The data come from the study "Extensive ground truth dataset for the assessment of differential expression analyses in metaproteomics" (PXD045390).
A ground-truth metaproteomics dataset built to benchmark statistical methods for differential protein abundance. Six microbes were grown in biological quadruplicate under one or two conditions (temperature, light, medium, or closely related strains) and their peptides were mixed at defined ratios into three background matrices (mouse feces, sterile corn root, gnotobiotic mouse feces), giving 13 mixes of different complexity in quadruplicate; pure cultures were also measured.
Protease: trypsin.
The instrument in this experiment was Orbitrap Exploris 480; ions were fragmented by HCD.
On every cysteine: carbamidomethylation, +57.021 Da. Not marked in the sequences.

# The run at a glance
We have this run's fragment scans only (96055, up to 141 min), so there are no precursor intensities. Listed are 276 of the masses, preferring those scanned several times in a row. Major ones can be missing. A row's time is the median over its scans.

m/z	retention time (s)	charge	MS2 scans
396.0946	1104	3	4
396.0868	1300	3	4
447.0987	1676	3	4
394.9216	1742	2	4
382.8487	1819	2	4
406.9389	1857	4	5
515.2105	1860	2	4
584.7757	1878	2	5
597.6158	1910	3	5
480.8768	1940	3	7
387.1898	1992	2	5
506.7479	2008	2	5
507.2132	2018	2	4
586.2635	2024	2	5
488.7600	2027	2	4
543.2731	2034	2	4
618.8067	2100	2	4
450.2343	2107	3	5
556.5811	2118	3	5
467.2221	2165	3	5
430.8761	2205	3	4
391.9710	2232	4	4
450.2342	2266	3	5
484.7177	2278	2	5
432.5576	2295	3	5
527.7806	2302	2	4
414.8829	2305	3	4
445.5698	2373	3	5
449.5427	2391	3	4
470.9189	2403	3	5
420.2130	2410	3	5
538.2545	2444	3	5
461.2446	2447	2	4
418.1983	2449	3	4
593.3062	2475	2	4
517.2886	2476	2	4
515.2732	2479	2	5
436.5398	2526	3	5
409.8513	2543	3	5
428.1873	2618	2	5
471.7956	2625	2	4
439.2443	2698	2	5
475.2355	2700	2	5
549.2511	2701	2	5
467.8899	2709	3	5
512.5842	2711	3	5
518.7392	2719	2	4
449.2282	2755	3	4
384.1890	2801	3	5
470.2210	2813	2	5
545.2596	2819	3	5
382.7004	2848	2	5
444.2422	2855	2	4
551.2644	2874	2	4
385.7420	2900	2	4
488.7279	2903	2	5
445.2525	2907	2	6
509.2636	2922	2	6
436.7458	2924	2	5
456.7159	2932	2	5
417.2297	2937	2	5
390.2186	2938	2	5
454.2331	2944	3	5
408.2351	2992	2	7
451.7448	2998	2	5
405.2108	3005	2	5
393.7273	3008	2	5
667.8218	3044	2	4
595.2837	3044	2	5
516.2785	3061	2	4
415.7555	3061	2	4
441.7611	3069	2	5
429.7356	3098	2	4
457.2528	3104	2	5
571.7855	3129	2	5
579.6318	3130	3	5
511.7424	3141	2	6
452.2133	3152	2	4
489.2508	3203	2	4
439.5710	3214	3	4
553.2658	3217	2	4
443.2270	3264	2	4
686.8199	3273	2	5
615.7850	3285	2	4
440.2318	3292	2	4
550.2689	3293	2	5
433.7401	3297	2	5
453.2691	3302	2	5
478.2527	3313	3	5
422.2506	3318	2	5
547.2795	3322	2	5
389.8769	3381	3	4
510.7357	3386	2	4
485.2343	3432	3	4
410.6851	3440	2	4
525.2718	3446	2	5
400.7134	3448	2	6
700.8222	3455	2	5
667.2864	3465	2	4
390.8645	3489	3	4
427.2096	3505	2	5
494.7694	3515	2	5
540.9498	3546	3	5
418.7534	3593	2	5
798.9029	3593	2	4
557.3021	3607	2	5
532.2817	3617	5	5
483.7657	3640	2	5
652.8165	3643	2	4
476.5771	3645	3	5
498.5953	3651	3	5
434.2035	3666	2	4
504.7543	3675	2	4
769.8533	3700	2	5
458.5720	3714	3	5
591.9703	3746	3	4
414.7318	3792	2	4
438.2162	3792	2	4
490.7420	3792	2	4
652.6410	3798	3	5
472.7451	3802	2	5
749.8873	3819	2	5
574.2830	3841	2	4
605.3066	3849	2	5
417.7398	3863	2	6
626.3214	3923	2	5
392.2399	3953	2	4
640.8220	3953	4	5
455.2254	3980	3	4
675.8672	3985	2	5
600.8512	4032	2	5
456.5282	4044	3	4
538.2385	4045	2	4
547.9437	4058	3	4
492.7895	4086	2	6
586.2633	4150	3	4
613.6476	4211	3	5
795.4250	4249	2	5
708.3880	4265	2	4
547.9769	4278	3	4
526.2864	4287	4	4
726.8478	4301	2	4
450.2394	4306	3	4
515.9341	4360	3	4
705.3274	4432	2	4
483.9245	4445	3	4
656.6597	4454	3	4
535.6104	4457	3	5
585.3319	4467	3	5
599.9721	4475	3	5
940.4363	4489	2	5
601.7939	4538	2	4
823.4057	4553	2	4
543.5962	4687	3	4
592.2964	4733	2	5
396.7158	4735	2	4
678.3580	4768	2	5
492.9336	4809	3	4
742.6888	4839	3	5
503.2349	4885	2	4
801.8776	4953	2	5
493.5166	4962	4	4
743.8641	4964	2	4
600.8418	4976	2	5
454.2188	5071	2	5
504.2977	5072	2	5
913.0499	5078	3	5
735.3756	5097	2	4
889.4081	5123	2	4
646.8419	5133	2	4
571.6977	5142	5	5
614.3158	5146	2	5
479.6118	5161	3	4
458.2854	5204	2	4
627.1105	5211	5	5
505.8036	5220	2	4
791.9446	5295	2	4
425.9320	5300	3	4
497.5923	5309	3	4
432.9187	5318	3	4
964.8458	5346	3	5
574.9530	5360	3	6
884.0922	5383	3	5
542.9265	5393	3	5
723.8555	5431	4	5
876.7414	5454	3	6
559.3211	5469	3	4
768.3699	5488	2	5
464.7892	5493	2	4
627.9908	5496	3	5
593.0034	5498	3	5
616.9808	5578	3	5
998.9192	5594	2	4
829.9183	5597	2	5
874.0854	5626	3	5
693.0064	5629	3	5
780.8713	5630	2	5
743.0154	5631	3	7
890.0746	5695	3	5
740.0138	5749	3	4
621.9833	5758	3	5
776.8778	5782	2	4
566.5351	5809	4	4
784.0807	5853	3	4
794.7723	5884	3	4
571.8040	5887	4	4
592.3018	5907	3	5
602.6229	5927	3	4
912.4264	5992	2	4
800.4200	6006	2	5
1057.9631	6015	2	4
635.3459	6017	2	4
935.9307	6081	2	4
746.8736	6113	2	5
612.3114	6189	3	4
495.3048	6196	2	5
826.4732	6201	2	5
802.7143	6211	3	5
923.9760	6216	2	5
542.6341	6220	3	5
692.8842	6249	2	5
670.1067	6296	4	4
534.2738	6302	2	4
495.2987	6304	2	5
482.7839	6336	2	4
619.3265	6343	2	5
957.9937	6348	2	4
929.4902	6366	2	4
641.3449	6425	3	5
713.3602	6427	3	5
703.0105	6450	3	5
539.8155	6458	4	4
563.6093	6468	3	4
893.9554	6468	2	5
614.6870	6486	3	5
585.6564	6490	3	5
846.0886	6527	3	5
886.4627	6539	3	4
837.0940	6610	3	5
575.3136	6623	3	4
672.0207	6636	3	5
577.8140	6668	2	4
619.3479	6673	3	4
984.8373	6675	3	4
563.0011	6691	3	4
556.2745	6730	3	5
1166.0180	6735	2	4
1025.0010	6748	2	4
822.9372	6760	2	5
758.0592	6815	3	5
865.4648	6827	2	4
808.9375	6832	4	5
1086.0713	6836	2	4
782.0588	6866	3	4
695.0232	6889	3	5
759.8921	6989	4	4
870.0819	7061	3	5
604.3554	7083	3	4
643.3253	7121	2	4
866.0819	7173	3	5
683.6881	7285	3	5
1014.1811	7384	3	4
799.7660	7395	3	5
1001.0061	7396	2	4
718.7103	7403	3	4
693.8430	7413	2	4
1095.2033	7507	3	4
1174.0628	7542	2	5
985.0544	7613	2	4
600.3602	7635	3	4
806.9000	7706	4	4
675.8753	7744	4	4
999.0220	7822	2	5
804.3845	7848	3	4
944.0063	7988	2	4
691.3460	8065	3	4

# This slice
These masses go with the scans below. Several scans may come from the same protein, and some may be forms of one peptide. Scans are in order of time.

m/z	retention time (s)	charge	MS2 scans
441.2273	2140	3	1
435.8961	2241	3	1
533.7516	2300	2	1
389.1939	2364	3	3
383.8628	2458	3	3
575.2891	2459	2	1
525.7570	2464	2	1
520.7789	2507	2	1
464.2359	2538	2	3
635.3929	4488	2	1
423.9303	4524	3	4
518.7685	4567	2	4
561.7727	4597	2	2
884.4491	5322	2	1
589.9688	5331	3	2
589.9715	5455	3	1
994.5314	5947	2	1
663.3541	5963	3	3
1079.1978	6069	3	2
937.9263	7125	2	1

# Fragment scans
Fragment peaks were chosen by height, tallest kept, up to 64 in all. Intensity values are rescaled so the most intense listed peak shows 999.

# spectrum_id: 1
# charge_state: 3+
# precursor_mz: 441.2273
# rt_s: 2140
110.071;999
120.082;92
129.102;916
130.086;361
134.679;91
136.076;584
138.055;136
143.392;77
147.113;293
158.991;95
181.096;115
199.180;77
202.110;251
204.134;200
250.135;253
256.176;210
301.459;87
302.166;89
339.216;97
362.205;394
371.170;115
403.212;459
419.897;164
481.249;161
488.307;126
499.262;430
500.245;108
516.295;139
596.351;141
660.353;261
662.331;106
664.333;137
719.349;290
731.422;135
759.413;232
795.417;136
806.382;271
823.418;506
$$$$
Annotated peaks: y1 (147.11), y2 (204.13), y4 (362.21), y5 (499.26), y5(2+) (250.14), y6 (662.33), y7 (719.35), y8 (806.38), b2 (256.18), b3 (403.21), b3(2+) (202.11), b4 (516.30), b5(2+) (302.17), b6 (660.35), b7 (823.42), y1-18 (129.10), y1-17 (130.09), y5-18 (481.25), b3-64 (339.22), b6-64 (596.35), b7-64 (759.41), b9-18(2+) (500.25), a7 (795.42), precursor-64(3+) (419.90), Imm-H (110.07), Imm-Y (136.08)
Best match: RVM[Oxidation]ISGYHGTGK, secure, 99%
Protein: Cobaltochelatase subunit CobS (GGI64_003585, A0A7Z0E032, Rhizobium leguminosarum)

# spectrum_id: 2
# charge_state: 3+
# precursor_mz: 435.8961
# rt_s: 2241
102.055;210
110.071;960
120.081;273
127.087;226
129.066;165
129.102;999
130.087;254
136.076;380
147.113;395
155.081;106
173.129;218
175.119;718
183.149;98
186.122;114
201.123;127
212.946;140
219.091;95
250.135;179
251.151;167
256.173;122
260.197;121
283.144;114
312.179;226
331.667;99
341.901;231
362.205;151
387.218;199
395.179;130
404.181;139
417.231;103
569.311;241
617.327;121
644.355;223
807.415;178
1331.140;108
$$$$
Compared with scan 1, the neutral mass is about 15.99 Da lighter. Shared peaks include scan 1's y1, y4 and y5(2+). Shifted by that mass: that scan's b3 to 387.22, b6 to 644.36, b7 to 807.42.
Annotated peaks: y1 (147.11), y4 (362.21), y5(2+) (250.14), y6(2+) (331.67), b3 (387.22), b6 (644.36), b7 (807.42), y1-18 (129.10), y1-17 (130.09), y2-18 (186.12), y8-17(2+) (395.18), b2-17(2+) (120.08), int. IS-28 (173.13), int. IS (201.12), Imm-H (110.07), Imm-Y (136.08)
Best match: RVMISGYHGTGK, secure, 99%
Protein: Cobaltochelatase subunit CobS (GGI64_003585, A0A7Z0E032, Rhizobium leguminosarum)

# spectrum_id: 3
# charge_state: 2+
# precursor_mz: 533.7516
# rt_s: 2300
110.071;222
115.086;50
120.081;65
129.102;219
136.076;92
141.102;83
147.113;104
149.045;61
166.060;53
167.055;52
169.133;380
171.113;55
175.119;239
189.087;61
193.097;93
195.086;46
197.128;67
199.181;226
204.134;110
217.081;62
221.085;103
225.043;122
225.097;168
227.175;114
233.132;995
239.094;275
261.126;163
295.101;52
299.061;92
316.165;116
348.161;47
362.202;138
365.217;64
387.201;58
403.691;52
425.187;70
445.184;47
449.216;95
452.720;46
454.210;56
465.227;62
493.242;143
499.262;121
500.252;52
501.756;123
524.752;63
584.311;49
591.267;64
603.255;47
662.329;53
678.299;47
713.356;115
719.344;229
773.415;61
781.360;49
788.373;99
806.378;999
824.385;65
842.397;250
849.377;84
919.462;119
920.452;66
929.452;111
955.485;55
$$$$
Compared with scan 1, the neutral mass is about 255.17 Da lighter. The peaks in common include that scan's y1, y2, y4, y5, y6, y7 and y8. Shifted by that mass: scan 1's b4 to 261.13 (b2 here).
Annotated peaks: y1 (147.11), y2 (204.13), y4 (362.20), y5 (499.26), y6 (662.33), y7 (719.34), y8 (806.38), y8(2+) (403.69), y9 (919.46), b2 (261.13), b3 (348.16), y1-18 (129.10), y8-18 (788.37), b2-64 (197.13), a2 (233.13), precursor-64(2+) (501.76), precursor-18(2+) (524.75), int. HG (195.09), int. SGYH (445.18), Imm-H (110.07), Imm-Y (136.08)
Best match: M[Oxidation]ISGYHGTGK, secure, 99%
Protein: Cobaltochelatase subunit CobS (GGI64_003585, A0A7Z0E032, Rhizobium leguminosarum)

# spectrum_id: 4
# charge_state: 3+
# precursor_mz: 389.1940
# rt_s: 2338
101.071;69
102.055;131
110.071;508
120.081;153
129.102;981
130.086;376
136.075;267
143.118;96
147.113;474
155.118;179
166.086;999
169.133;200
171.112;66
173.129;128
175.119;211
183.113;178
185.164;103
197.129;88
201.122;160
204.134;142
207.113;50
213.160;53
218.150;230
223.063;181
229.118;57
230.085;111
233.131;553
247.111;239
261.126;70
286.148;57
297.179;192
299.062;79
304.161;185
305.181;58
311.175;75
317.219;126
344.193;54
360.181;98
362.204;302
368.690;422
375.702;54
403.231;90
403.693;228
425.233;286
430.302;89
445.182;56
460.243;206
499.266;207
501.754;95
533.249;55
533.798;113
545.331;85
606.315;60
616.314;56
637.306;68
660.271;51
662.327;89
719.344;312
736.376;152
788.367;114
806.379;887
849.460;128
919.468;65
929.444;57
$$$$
Relative to scan 3, the neutral mass is about 99.07 Da heavier. The peaks in common include that scan's y2, y4, y5, y6, y7, y8, y8(2+) and y9.
Annotated peaks: y1 (147.11), y2 (204.13), y3 (305.18), y4 (362.20), y5 (499.27), y6 (662.33), y7 (719.34), y7(2+) (360.18), y8 (806.38), y8(2+) (403.69), y9 (919.47), y9(2+) (460.24), b2 (247.11), y1-18 (129.10), y1-17 (130.09), y4-18 (344.19), y8-18 (788.37), b2-64 (183.11), int. SGYH (445.18), Imm-H (110.07), Imm-Y (136.08)
Best match: VM[Oxidation]ISGYHGTGK, secure, 99%
Protein: Cobaltochelatase subunit CobS (GGI64_003585, A0A7Z0E032, Rhizobium leguminosarum)
Likely co-fragmented peptide: VLRDHDLVAK [z=3] - b2 (213.16), y2 (218.15), y3 (317.22), y4 (430.30), y5 (545.33), b6 (736.38), b7 (849.46)

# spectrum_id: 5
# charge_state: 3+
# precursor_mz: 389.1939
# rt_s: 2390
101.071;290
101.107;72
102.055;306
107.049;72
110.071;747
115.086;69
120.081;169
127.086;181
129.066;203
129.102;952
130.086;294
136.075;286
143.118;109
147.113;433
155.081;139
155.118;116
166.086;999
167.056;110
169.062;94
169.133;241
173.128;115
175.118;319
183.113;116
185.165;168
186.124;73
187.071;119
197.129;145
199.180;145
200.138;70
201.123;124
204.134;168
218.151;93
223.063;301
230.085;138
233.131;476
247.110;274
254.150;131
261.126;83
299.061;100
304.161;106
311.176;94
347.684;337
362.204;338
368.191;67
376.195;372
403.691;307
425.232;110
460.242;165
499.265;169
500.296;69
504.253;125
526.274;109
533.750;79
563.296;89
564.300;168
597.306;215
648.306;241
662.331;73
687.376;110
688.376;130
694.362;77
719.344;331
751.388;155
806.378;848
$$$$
The same precursor as scan 4. Shared peaks include scan 4's y2, y4, y5, y6, y7, y8, y8(2+) and y9(2+).
Annotated peaks: y1 (147.11), y2 (204.13), y4 (362.20), y5 (499.27), y6 (662.33), y7 (719.34), y8 (806.38), y8(2+) (403.69), y9(2+) (460.24), y10(2+) (533.75), b2 (247.11), b5 (504.25), y1-18 (129.10), y1-17 (130.09), y2-18 (186.12), b2-64 (183.11), Imm-K (101.11), Imm-H (110.07), Imm-Y (136.08)
Best match: VM[Oxidation]ISGYHGTGK, secure, 99%
Protein: Cobaltochelatase subunit CobS (GGI64_003585, A0A7Z0E032, Rhizobium leguminosarum)
Likely co-fragmented peptide: EGIIGPANHAGK [z=3] - b2 (187.07), y5 (526.27), y6 (597.31), y7 (694.36), y8 (751.39)

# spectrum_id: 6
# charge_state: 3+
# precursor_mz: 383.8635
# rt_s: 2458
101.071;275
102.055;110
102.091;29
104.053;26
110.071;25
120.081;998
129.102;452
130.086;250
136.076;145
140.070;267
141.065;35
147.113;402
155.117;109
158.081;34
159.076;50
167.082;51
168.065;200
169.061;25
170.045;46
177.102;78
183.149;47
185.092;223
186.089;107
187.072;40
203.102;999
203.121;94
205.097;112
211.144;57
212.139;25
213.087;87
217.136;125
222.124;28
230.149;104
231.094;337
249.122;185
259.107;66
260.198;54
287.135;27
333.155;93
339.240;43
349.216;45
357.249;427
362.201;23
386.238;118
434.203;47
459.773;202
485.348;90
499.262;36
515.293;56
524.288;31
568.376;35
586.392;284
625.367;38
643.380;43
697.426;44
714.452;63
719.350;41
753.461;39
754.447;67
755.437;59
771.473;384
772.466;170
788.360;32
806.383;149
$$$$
Relative to scan 5, this peptide measures about 15.99 Da lighter. Shared peaks include scan 5's y1, y4, y5, y7 and y8.
Annotated peaks: y1 (147.11), y4 (362.20), y5 (499.26), y7 (719.35), y8 (806.38), b7 (788.36), y1-18 (129.10), y1-17 (130.09), a2 (203.12), Imm-M (104.05), Imm-H (110.07), Imm-Y (136.08)
Best match: VMISGYHGTGK, probable, 90%
Protein: Cobaltochelatase subunit CobS (GGI64_003585, A0A7Z0E032, Rhizobium leguminosarum)
Likely co-fragmented peptide: TEFGQTKPLK [z=3] - y2 (260.20), y3 (357.25), y4 (485.35), y5 (586.39), y6 (714.45), y7 (771.47)

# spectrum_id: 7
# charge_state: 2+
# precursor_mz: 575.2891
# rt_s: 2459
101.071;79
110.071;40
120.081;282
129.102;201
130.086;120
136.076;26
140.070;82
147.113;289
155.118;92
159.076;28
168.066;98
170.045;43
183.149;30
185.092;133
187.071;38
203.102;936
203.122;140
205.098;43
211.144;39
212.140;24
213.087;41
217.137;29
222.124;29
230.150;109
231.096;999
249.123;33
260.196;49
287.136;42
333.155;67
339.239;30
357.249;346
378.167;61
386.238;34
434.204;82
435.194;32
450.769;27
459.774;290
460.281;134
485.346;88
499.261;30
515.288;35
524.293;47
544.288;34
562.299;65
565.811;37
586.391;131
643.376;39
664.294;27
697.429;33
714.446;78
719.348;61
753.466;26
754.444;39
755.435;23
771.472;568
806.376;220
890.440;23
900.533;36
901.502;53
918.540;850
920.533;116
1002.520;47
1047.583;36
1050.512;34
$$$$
The same neutral mass as scan 6, in a different charge state and at about the same time. Shared peaks include that scan's y1, y5, y7 and y8.
Annotated peaks: y1 (147.11), y5 (499.26), y7 (719.35), y8 (806.38), y10 (1050.51), y1-18 (129.10), y1-17 (130.09), a2 (203.12), Imm-H (110.07), Imm-Y (136.08)
Best match: VMISGYHGTGK, probable, 90%
Protein: Cobaltochelatase subunit CobS (GGI64_003585, A0A7Z0E032, Rhizobium leguminosarum)
Likely co-fragmented peptide: TEFGQTKPLK [z=2] - b2 (231.10), y2 (260.20), y3 (357.25), b3 (378.17), y4 (485.35), y5 (586.39), b6 (664.29), y6 (714.45), y7 (771.47), y8 (918.54), b9 (1002.52), y9 (1047.58)

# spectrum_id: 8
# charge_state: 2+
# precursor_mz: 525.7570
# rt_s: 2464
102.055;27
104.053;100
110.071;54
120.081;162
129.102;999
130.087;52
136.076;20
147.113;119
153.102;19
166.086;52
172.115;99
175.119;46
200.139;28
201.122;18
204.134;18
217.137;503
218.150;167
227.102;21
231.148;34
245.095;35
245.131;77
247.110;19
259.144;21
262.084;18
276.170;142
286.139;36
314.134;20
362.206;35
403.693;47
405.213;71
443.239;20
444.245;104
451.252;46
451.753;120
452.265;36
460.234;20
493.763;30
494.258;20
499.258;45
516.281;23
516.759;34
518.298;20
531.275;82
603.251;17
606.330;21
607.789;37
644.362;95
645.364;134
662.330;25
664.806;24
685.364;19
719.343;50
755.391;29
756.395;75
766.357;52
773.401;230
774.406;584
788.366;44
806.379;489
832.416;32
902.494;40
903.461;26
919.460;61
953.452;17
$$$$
Relative to scan 3, this peptide measures about 15.99 Da lighter. Shared peaks include scan 3's y2, y4, y5, y6, y7, y8, y8(2+) and y9. Moved by the same mass: that scan's b2 to 245.13.
Annotated peaks: y1 (147.11), y2 (204.13), y4 (362.21), y5 (499.26), y6 (662.33), y7 (719.34), y8 (806.38), y8(2+) (403.69), y9 (919.46), y9(2+) (460.23), b2 (245.13), y1-18 (129.10), y1-17 (130.09), y8-18 (788.37), a2 (217.14), Imm-M (104.05), Imm-H (110.07), Imm-Y (136.08)
Best match: MISGYHGTGK, secure, 99%
Protein: Cobaltochelatase subunit CobS (GGI64_003585, A0A7Z0E032, Rhizobium leguminosarum)

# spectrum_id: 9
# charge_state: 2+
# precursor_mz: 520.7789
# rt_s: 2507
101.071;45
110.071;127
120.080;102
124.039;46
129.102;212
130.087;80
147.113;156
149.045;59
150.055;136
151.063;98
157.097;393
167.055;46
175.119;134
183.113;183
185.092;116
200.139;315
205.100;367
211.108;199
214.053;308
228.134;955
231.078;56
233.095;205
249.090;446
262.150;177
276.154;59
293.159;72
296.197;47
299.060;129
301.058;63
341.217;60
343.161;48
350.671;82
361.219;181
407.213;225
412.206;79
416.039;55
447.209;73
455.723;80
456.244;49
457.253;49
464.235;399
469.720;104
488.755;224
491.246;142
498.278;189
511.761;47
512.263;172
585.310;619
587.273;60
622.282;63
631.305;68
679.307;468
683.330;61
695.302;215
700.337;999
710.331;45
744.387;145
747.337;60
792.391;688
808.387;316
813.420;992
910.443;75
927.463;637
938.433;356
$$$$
Annotated peaks: y1 (175.12), y2 (262.15), y3 (361.22), y4 (498.28), y5 (585.31), y5(2+) (293.16), y6 (700.34), y6(2+) (350.67), y7 (813.42), y7(2+) (407.21), y8 (927.46), y8(2+) (464.24), b2 (228.13), b3 (341.22), b4 (456.24), y8-17 (910.44), y8-17(2+) (455.72), b2-17 (211.11), a2 (200.14), precursor-17(2+) (512.26), int. NLD (343.16), Imm-H (110.07)
Best match: INLDSHVSR, secure, 99%
Protein: Cobaltochelatase subunit CobS (GGI64_003585, A0A7Z0E032, Rhizobium leguminosarum)
Likely co-fragmented peptide: TM[Oxidation]LGMSQEK [z=2] - y1 (147.11), b2 (249.09), y2 (276.15), y4 (491.25), y5 (622.28), y6 (679.31), y7 (792.39)

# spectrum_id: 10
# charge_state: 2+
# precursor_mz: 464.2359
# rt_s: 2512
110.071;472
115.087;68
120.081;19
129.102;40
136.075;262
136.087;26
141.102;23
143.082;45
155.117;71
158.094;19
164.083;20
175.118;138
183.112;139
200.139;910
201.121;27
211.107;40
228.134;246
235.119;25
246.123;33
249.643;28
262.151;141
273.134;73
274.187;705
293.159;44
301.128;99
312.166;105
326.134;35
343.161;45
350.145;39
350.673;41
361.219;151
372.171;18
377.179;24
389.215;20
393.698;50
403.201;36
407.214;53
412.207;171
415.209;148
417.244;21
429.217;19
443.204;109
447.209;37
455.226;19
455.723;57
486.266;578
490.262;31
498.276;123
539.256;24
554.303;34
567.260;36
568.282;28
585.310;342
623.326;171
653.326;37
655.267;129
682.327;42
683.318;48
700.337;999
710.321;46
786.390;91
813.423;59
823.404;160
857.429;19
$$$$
Against scan 9, this peptide measures about 113.09 Da lighter. The peaks in common include scan 9's y3, y4, y5, y5(2+), y6, y6(2+), y7 and y7(2+). Moved by the same mass: scan 9's b3 to 228.13 (b2 here), b4 to 343.16 (b3 here).
Annotated peaks: y1 (175.12), y2 (262.15), y3 (361.22), y4 (498.28), y4(2+) (249.64), y5 (585.31), y5(2+) (293.16), y6 (700.34), y6(2+) (350.67), y7 (813.42), y7(2+) (407.21), b2 (228.13), b3 (343.16), b7(2+) (377.18), y1-17 (158.09), y5-17 (568.28), y6-18 (682.33), y6-17 (683.32), b2-17 (211.11), b3-17 (326.13), a2 (200.14), precursor-18(2+) (455.23), precursor-17(2+) (455.72), Imm-H (110.07)
Best match: NLDSHVSR, secure, 99%
Protein: Cobaltochelatase subunit CobS (GGI64_003585, A0A7Z0E032, Rhizobium leguminosarum)

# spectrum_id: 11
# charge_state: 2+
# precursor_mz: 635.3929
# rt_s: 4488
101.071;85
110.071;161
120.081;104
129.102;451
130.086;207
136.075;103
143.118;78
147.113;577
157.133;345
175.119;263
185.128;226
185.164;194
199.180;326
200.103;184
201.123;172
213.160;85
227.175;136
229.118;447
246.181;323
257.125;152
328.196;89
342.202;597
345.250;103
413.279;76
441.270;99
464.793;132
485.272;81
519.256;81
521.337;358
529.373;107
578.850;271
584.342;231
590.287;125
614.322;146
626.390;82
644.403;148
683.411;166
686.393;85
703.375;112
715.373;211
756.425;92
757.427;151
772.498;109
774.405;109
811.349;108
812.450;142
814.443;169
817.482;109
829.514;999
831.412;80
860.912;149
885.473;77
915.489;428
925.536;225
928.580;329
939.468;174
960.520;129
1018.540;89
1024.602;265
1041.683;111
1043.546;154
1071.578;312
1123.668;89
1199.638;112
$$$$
Annotated peaks: y1 (147.11), y2 (246.18), y3 (345.25), y5 (529.37), y6 (644.40), y7 (772.50), y8 (829.51), y9 (928.58), y9(2+) (464.79), y10(2+) (521.34), y11(2+) (578.85), b2 (229.12), b3 (342.20), b4 (441.27), b6 (626.39), b8 (812.45), b9 (925.54), b10 (1024.60), b11 (1123.67), y1-18 (129.10), y1-17 (130.09), a2 (201.12), a4 (413.28), int. LV-28 (185.16), int. LV (213.16)
Best match: IDLVGKDAIVVK, secure, 99%
Protein: Cobaltochelatase subunit CobS (GGI64_003585, A0A7Z0E032, Rhizobium leguminosarum)
Likely co-fragmented peptide: LAAAIEHPSQIAIAASEGR [z=3] - y1 (175.12), b2 (185.13), y5 (519.26), y6 (590.29), y7 (703.38), y8 (774.41), y12 (1199.64)

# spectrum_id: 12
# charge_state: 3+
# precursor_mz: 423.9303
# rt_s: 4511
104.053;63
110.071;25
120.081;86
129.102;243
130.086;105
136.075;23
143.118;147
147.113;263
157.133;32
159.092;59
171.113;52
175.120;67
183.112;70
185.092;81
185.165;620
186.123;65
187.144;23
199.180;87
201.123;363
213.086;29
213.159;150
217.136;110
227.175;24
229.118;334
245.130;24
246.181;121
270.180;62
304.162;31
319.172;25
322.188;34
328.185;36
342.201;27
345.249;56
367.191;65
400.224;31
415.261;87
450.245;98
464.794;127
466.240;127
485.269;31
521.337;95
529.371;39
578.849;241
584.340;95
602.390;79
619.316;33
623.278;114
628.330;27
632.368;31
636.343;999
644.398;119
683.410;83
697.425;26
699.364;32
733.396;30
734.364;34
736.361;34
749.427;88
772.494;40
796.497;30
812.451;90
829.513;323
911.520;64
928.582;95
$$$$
The same neutral mass as scan 11, in a different charge state and at about the same time. Recurring here: scan 11's y5, y6, y7, y8, y9, y9(2+), y10(2+) and y11(2+).
Annotated peaks: y1 (147.11), y2 (246.18), y3 (345.25), y5 (529.37), y6 (644.40), y7 (772.49), y8 (829.51), y8(2+) (415.26), y9 (928.58), y9(2+) (464.79), y10(2+) (521.34), y11(2+) (578.85), b2 (229.12), b3 (342.20), b8 (812.45), y1-18 (129.10), y1-17 (130.09), a2 (201.12), int. LVG (270.18), int. DLV (328.19)
Best match: IDLVGKDAIVVK, secure, 99%
Protein: Cobaltochelatase subunit CobS (GGI64_003585, A0A7Z0E032, Rhizobium leguminosarum)

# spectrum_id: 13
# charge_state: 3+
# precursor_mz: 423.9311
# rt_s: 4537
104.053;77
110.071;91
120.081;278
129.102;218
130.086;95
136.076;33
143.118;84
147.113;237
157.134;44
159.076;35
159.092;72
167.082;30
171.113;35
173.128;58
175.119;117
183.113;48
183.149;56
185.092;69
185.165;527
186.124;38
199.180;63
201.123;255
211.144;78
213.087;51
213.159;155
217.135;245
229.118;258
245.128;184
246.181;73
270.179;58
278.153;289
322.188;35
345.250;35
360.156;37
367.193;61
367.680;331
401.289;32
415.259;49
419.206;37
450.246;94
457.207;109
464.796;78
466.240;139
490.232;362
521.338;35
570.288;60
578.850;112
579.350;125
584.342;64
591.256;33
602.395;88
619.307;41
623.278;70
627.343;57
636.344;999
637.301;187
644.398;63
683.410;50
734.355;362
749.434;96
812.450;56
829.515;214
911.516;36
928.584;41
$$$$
The same neutral mass as scan 11, at another charge. Recurring here: scan 11's y2, y3, y6, y8, y9, y9(2+), y10(2+) and y11(2+).
Annotated peaks: y1 (147.11), y2 (246.18), y3 (345.25), y3(2+) (173.13), y6 (644.40), y8 (829.52), y8(2+) (415.26), y9 (928.58), y9(2+) (464.80), y10(2+) (521.34), y11(2+) (578.85), b2 (229.12), b8 (812.45), y1-18 (129.10), y1-17 (130.09), a2 (201.12), int. LVG (270.18), y11(2+) 13C (579.35)
Best match: IDLVGKDAIVVK, secure, 99%
Protein: Cobaltochelatase subunit CobS (GGI64_003585, A0A7Z0E032, Rhizobium leguminosarum)

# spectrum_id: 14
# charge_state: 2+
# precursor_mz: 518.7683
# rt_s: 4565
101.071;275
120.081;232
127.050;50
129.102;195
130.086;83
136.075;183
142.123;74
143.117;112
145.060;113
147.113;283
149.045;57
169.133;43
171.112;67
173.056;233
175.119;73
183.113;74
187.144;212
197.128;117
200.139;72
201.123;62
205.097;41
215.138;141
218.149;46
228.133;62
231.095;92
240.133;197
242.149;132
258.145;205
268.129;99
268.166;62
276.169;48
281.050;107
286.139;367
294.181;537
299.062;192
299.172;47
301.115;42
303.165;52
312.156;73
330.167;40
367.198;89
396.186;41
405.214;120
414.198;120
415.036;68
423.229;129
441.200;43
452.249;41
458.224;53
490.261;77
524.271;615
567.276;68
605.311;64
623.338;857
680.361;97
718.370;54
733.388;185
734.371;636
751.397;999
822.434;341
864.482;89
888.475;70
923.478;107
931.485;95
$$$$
Annotated peaks: y1 (147.11), y2 (294.18), y4 (524.27), y5 (623.34), y6 (751.40), y7 (864.48), b2 (173.06), b3 (286.14), b4 (414.20), y1-18 (129.10), y1-17 (130.09), y2-18 (276.17), y3-18 (405.21), y5-18(2+) (303.17), y6-18 (733.39), y6-17 (734.37), y6-18(2+) (367.20), y8-18(2+) (452.25), b3-18 (268.13), b4-18 (396.19), a2 (145.06), a3 (258.15), int. GL-28 (143.12), int. GL (171.11), int. VT-18 (183.11), int. QV-28 (200.14), int. VT (201.12), int. QV (228.13), int. TE (231.10), int. LQ (242.15), int. GLQ (299.17), int. VTE-18 (312.16), int. VTE (330.17), int. QVTE (458.22), Imm-Q (101.07), Imm-F (120.08)
Best match: DGLQVTEFK, secure, 99%
Protein: Cobaltochelatase subunit CobS (GGI64_003585, A0A7Z0E032, Rhizobium leguminosarum)
Likely co-fragmented peptide: LTAALDSFAK [z=2] - b2 (215.14), y2 (218.15), y5 (567.28), y6 (680.36), y8 (822.43), y9 (923.48)

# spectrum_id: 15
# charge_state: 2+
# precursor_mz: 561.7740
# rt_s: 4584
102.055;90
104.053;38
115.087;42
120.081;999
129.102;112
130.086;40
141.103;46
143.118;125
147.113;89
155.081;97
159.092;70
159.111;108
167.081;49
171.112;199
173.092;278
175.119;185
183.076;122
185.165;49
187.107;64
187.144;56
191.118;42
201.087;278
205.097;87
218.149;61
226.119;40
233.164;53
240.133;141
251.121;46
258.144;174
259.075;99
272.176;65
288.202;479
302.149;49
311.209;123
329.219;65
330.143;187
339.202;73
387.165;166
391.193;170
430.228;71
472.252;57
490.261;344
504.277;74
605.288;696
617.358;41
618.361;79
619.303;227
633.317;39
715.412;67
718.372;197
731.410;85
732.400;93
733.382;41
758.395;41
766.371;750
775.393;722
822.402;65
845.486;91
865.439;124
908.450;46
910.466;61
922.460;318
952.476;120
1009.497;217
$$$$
Annotated peaks: y1 (175.12), y2 (288.20), y4 (490.26), y5 (605.29), y6 (718.37), y7 (775.39), y8 (922.46), b2 (201.09), y4-18 (472.25), b2-18 (183.08), b3-18 (330.14), b4-18 (387.17), a1 (102.06), a2 (173.09), int. FG (205.10), Imm-F (120.08)
Best match: EAFGIDSDIR, secure, 99%
Protein: Cobaltochelatase subunit CobS (GGI64_003585, A0A7Z0E032, Rhizobium leguminosarum)
Likely co-fragmented peptide: LGSVFEVTDR [z=2] - b2 (171.11), b3 (258.14), y3 (391.19), b5 (504.28), y5 (619.30), y6 (766.37), y7 (865.44), y8 (952.48), y9 (1009.50)

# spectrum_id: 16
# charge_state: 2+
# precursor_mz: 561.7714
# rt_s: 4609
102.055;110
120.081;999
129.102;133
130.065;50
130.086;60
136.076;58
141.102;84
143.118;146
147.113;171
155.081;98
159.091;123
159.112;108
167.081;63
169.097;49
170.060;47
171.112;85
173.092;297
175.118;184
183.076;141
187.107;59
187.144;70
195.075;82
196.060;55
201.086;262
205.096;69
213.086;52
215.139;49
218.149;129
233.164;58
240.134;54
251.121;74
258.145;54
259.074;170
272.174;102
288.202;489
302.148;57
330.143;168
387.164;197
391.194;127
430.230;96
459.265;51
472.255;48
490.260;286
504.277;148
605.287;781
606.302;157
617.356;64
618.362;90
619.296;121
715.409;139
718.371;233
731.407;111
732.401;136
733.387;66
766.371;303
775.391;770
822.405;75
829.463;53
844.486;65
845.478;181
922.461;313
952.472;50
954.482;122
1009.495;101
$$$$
The same precursor as scan 15 and at about the same time. The peaks in common include that scan's b2, y1, y2, y4, y5, y6, y7 and y8.
Annotated peaks: y1 (175.12), y2 (288.20), y4 (490.26), y5 (605.29), y6 (718.37), y7 (775.39), y8 (922.46), b2 (201.09), y4-18 (472.26), b2-18 (183.08), b3-18 (330.14), b4-18 (387.16), a1 (102.06), a2 (173.09), int. FG (205.10), Imm-F (120.08)
Best match: EAFGIDSDIR, probable, 90%
Protein: Cobaltochelatase subunit CobS (GGI64_003585, A0A7Z0E032, Rhizobium leguminosarum)
Likely co-fragmented peptide: LGSVFEVTDR [z=2] - b2 (171.11), b3 (258.15), y3 (391.19), b5 (504.28), y6 (766.37), y8 (952.47), y9 (1009.50)

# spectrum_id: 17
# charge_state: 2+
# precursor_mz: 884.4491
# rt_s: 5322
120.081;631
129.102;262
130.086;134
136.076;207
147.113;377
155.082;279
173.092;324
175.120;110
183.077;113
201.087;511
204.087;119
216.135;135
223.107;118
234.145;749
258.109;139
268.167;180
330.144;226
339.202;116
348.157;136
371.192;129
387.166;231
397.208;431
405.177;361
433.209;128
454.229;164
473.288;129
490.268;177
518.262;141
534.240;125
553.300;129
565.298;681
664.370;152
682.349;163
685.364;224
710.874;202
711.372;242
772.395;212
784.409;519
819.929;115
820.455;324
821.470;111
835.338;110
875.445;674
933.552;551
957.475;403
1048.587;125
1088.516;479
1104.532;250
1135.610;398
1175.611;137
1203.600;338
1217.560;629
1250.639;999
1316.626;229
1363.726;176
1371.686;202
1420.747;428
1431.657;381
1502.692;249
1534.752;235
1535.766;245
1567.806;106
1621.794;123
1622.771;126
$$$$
Against scan 15, this peptide measures about 645.35 Da heavier. Shared peaks include that scan's b2. Shifted by that mass: that scan's y2 to 933.55 (y8 here), y4 to 1135.61 (y10 here), y5 to 1250.64 (y11 here), y6 to 1363.73 (y12 here), y7 to 1420.75 (y13 here).
Annotated peaks: y1 (147.11), y2 (234.15), y3 (397.21), y5 (565.30), y6 (664.37), y8 (933.55), y9 (1048.59), y10 (1135.61), y11 (1250.64), y12 (1363.73), y13 (1420.75), y13(2+) (710.87), y14 (1567.81), y14(2+) (784.41), y15(2+) (819.93), b2 (201.09), b3 (348.16), b4 (405.18), b5 (518.26), b10 (1104.53), b11 (1203.60), b13 (1371.69), b14 (1534.75), b15 (1621.79), y1-18 (129.10), y1-17 (130.09), y2-18 (216.14), b2-18 (183.08), b3-18 (330.14), b4-18 (387.17), a2 (173.09), a5 (490.27), a11 (1175.61), precursor-18(2+) (875.45), int. VPA (268.17), int. FGID (433.21), Imm-F (120.08), Imm-Y (136.08), y13(2+) 13C (711.37), b14 13C (1535.77)
Best match: EAFGIDSDIRVPAYSK, secure, 99%
Protein: Cobaltochelatase subunit CobS (GGI64_003585, A0A7Z0E032, Rhizobium leguminosarum)

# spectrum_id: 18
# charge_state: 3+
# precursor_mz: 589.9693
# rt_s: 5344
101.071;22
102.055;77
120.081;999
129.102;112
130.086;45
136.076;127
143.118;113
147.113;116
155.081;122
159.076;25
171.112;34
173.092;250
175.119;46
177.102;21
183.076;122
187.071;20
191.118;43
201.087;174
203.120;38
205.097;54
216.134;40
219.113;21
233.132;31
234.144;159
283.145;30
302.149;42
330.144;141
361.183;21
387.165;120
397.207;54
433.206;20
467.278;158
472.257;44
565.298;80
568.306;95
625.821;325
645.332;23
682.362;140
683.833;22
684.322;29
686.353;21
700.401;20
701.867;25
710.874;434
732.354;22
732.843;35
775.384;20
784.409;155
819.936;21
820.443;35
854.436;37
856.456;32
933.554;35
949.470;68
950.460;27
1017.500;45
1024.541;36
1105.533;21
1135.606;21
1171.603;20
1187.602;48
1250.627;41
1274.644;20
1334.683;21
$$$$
Same neutral mass as scan 17, in a different charge state and at about the same time. Recurring here: that scan's y2, y3, y5, y8, y10, y11, y13(2+) and y14(2+).
Annotated peaks: y1 (147.11), y2 (234.14), y3 (397.21), y5 (565.30), y8 (933.55), y8(2+) (467.28), y10 (1135.61), y10(2+) (568.31), y11 (1250.63), y11(2+) (625.82), y12(2+) (682.36), y13(2+) (710.87), y14(2+) (784.41), b2 (201.09), b13(2+) (686.35), y1-18 (129.10), y1-17 (130.09), y2-18 (216.13), y13-18(2+) (701.87), b2-18 (183.08), b3-18 (330.14), b4-18 (387.17), a1 (102.06), a2 (173.09), int. GI-28 (143.12), int. GI (171.11), int. FG-28 (177.10), int. AF-28 (191.12), int. FG (205.10), int. AF (219.11), int. FGID (433.21), Imm-F (120.08), Imm-Y (136.08)
Best match: EAFGIDSDIRVPAYSK, secure, 99%
Protein: Cobaltochelatase subunit CobS (GGI64_003585, A0A7Z0E032, Rhizobium leguminosarum)

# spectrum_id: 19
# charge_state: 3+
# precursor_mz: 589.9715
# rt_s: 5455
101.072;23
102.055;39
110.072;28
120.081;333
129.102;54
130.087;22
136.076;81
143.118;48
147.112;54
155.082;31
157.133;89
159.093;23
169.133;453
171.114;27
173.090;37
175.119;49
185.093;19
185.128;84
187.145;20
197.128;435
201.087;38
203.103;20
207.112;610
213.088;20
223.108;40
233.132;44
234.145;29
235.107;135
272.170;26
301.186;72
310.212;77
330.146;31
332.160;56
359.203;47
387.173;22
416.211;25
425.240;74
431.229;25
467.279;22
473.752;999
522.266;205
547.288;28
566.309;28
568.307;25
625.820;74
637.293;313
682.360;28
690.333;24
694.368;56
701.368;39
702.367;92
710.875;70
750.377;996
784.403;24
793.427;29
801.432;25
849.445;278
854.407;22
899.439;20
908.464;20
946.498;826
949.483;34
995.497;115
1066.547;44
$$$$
The same precursor as scan 18, but 2 min later. Recurring here: scan 18's y1, y2, y8(2+), y10(2+), y11(2+), y12(2+), y13(2+) and y14(2+).
Annotated peaks: y1 (147.11), y2 (234.15), y8(2+) (467.28), y10(2+) (568.31), y11(2+) (625.82), y12(2+) (682.36), y13(2+) (710.88), y14(2+) (784.40), b2 (201.09), y1-18 (129.10), y1-17 (130.09), y5-18 (547.29), y13-17(2+) (702.37), b3-18 (330.15), a1 (102.06), a2 (173.09), Imm-F (120.08), Imm-Y (136.08)
Best match: EAFGIDSDIRVPAYSK, probable, 90%
Protein: Cobaltochelatase subunit CobS (GGI64_003585, A0A7Z0E032, Rhizobium leguminosarum)
Likely co-fragmented peptide: SFPVLDYSPR [z=2] - y1 (175.12), b2 (235.11), y2 (272.17), b3 (332.16), y3 (359.20), b4 (431.23), y4 (522.27), y5 (637.29), y6 (750.38), y7 (849.45), y8 (946.50)

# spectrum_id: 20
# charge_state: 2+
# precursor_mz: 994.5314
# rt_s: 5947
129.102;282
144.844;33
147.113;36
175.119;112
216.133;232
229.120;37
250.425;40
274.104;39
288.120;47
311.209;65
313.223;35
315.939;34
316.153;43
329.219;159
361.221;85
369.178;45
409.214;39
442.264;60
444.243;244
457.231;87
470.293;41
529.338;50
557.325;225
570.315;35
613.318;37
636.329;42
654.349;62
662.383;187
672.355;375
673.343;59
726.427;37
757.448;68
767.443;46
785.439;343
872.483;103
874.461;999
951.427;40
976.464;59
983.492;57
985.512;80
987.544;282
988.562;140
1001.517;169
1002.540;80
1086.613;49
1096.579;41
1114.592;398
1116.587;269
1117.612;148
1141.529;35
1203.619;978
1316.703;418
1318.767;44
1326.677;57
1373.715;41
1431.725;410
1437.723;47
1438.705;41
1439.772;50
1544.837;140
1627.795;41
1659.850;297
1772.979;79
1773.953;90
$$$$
Annotated peaks: y1 (175.12), y3 (361.22), y6 (662.38), y8 (874.46), y9 (987.54), y10 (1116.59), y11 (1203.62), y12 (1316.70), y13 (1431.73), y14 (1544.84), y15 (1659.85), b2 (216.13), b3 (329.22), b4 (444.24), b5 (557.33), b6 (672.36), b7 (785.44), b8 (872.48), b9 (1001.52), b10 (1114.59), b12 (1326.68), b3-18 (311.21), b6-18 (654.35), b7-18 (767.44), b9-18 (983.49), b10-18 (1096.58), a7 (757.45), precursor-18(2+) (985.51), int. DIS (316.15), int. IDLD (457.23), int. KIDL (470.29)
Best match: SKIDLDISELPDTTVSVR, secure, 99%
Protein: Cobaltochelatase subunit CobS (GGI64_003585, A0A7Z0E032, Rhizobium leguminosarum)

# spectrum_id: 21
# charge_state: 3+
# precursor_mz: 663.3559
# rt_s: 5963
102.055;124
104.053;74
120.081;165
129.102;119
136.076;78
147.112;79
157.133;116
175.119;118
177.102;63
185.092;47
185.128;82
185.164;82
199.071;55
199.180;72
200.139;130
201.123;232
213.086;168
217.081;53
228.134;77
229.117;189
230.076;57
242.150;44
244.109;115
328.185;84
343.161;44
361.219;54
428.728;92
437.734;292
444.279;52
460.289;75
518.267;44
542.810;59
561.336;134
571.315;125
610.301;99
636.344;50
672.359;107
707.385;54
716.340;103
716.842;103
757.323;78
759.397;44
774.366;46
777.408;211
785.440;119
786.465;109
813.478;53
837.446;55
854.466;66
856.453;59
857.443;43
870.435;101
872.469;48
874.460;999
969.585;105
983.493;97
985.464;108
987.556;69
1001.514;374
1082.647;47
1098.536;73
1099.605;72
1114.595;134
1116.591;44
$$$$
The same neutral mass as scan 20, in a different charge state and at about the same time. The peaks in common include that scan's b8, b9, b10, y1, y3, y8, y9 and y10.
Annotated peaks: y1 (175.12), y3 (361.22), y4 (460.29), y5 (561.34), y7 (777.41), y8 (874.46), y8(2+) (437.73), y9 (987.56), y10 (1116.59), b6 (672.36), b7 (785.44), b8 (872.47), b9 (1001.51), b10 (1114.60), y7-18 (759.40), y8-18 (856.45), y8-17 (857.44), y8-18(2+) (428.73), b8-18 (854.47), b9-18 (983.49), int. PD-28 (185.09), int. SE-18 (199.07), int. IS (201.12), int. PD (213.09), int. SE (217.08), int. ID (229.12), Imm-E (102.06)
Best match: SKIDLDISELPDTTVSVR, secure, 98%
Protein: Cobaltochelatase subunit CobS (GGI64_003585, A0A7Z0E032, Rhizobium leguminosarum)

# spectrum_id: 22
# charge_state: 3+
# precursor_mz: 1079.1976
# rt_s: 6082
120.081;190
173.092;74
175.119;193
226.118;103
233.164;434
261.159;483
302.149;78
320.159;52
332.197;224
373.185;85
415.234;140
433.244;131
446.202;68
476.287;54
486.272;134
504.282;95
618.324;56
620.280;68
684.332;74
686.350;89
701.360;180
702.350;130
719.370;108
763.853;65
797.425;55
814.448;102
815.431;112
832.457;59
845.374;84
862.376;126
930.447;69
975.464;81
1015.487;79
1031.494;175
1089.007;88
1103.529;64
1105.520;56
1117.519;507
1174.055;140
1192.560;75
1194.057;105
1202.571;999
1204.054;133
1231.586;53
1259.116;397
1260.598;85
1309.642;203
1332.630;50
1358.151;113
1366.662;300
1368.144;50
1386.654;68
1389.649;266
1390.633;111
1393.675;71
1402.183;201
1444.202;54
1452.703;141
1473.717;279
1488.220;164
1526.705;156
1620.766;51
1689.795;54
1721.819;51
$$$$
Annotated peaks: y1 (175.12), y5 (620.28), y7 (862.38), y8 (975.46), y9 (1103.53), y10 (1231.59), y11 (1332.63), y12 (1389.65), y13 (1526.71), y13(2+) (763.85), y14 (1689.80), y16(2+) (930.45), y18(2+) (1031.49), y19(2+) (1089.01), y20(2+) (1117.52), y21(2+) (1174.06), y22(2+) (1202.57), y23(2+) (1259.12), y24(2+) (1309.64), y25(2+) (1366.66), y26(2+) (1402.18), y27(2+) (1452.70), y28(2+) (1488.22), b2 (261.16), b3 (332.20), b4 (433.24), b5 (504.28), b6 (618.32), b7 (719.37), b8 (832.46), b28(2+) (1473.72), y22-17(2+) (1194.06), y25-17(2+) (1358.15), y26-17(2+) (1393.68), y27-17(2+) (1444.20), b4-18 (415.23), b5-18 (486.27), b7-18 (701.36), b7-17 (702.35), b8-18 (814.45), b8-17 (815.43), a2 (233.16), a5 (476.29), int. AT (173.09), int. FAT-18 (302.15), int. FAT (320.16), Imm-F (120.08)
Best match: LFATANTIGLGDTTGLYHGTQQINQAQMDR, secure, 99%
Protein: Cobaltochelatase subunit CobS (GGI64_003585, A0A7Z0E032, Rhizobium leguminosarum)
Likely co-fragmented peptide: PINITM[Oxidation]PALSPTMEEGNLSK [z=2] - b6 (686.35), y10 (1105.52), y15 (1620.77), y16 (1721.82)

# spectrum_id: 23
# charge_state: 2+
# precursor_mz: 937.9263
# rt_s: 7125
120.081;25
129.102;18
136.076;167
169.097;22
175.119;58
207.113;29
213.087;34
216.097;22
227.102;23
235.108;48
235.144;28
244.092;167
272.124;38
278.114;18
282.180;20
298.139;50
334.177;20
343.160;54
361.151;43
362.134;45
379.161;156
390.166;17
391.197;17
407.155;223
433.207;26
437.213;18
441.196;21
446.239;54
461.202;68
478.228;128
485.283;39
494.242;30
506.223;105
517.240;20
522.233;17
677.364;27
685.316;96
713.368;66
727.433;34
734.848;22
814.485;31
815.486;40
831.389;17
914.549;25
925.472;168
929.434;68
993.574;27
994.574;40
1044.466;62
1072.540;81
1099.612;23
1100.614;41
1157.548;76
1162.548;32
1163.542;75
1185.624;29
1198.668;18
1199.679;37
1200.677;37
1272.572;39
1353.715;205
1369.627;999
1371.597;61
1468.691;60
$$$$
Annotated peaks: y1 (175.12), y3 (437.21), y7 (929.43), y8 (1044.47), y9 (1157.55), y10 (1272.57), y11 (1369.63), y11(2+) (685.32), y12 (1468.69), y12(2+) (734.85), b3 (244.09), b4 (407.16), b5 (506.22), b8 (831.39), a3 (216.10), a4 (379.16), a5 (478.23), int. AY-28 (207.11), int. PD (213.09), int. AY (235.11), int. PDLD (441.20), Imm-F (120.08), Imm-Y (136.08)
Best match: GDAYVPDLDTDYLFDR, secure, 99%
Protein: Cobaltochelatase subunit CobS (GGI64_003585, A0A7Z0E032, Rhizobium leguminosarum)
Likely co-fragmented peptide: LGYGMPALFPDEVPGGVR [z=2] - b3 (334.18), b4 (391.20), y5 (485.28), y9 (925.47), y10 (1072.54), y11 (1185.62), y13 (1353.72)

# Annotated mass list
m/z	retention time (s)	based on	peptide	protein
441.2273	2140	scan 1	RVM[Oxidation]ISGYHGTGK	Cobaltochelatase subunit CobS (A0A7Z0E032)
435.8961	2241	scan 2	RVMISGYHGTGK	Cobaltochelatase subunit CobS (A0A7Z0E032)
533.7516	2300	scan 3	M[Oxidation]ISGYHGTGK	Cobaltochelatase subunit CobS (A0A7Z0E032)
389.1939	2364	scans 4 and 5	VM[Oxidation]ISGYHGTGK	Cobaltochelatase subunit CobS (A0A7Z0E032)
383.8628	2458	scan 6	VMISGYHGTGK	Cobaltochelatase subunit CobS (A0A7Z0E032)
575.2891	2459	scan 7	VMISGYHGTGK	Cobaltochelatase subunit CobS (A0A7Z0E032)
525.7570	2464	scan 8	MISGYHGTGK	Cobaltochelatase subunit CobS (A0A7Z0E032)
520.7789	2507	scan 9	INLDSHVSR	Cobaltochelatase subunit CobS (A0A7Z0E032)
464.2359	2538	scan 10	NLDSHVSR	Cobaltochelatase subunit CobS (A0A7Z0E032)
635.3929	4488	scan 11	IDLVGKDAIVVK	Cobaltochelatase subunit CobS (A0A7Z0E032)
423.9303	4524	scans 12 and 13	IDLVGKDAIVVK	Cobaltochelatase subunit CobS (A0A7Z0E032)
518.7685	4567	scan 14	DGLQVTEFK	Cobaltochelatase subunit CobS (A0A7Z0E032)
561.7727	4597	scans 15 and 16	EAFGIDSDIR	Cobaltochelatase subunit CobS (A0A7Z0E032)
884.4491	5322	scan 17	EAFGIDSDIRVPAYSK	Cobaltochelatase subunit CobS (A0A7Z0E032)
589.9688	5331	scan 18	EAFGIDSDIRVPAYSK	Cobaltochelatase subunit CobS (A0A7Z0E032)
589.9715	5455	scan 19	EAFGIDSDIRVPAYSK	Cobaltochelatase subunit CobS (A0A7Z0E032)
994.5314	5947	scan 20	SKIDLDISELPDTTVSVR	Cobaltochelatase subunit CobS (A0A7Z0E032)
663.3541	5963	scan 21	SKIDLDISELPDTTVSVR	Cobaltochelatase subunit CobS (A0A7Z0E032)
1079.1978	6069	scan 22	LFATANTIGLGDTTGLYHGTQQINQAQMDR	Cobaltochelatase subunit CobS (A0A7Z0E032)
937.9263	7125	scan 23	GDAYVPDLDTDYLFDR	Cobaltochelatase subunit CobS (A0A7Z0E032)

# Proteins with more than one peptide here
- Scans 1, 2, 3, 4, 5, 6, 7, 8, 9, 10, 11, 12, 13, 14, 15, 16, 17, 18, 19, 20, 21, 22 and 23: 12 peptides of Cobaltochelatase subunit CobS (GGI64_003585, A0A7Z0E032, Rhizobium leguminosarum). These scans cover residues 18-67, 82-93, 111-140 and 197-226 of its 346 residues.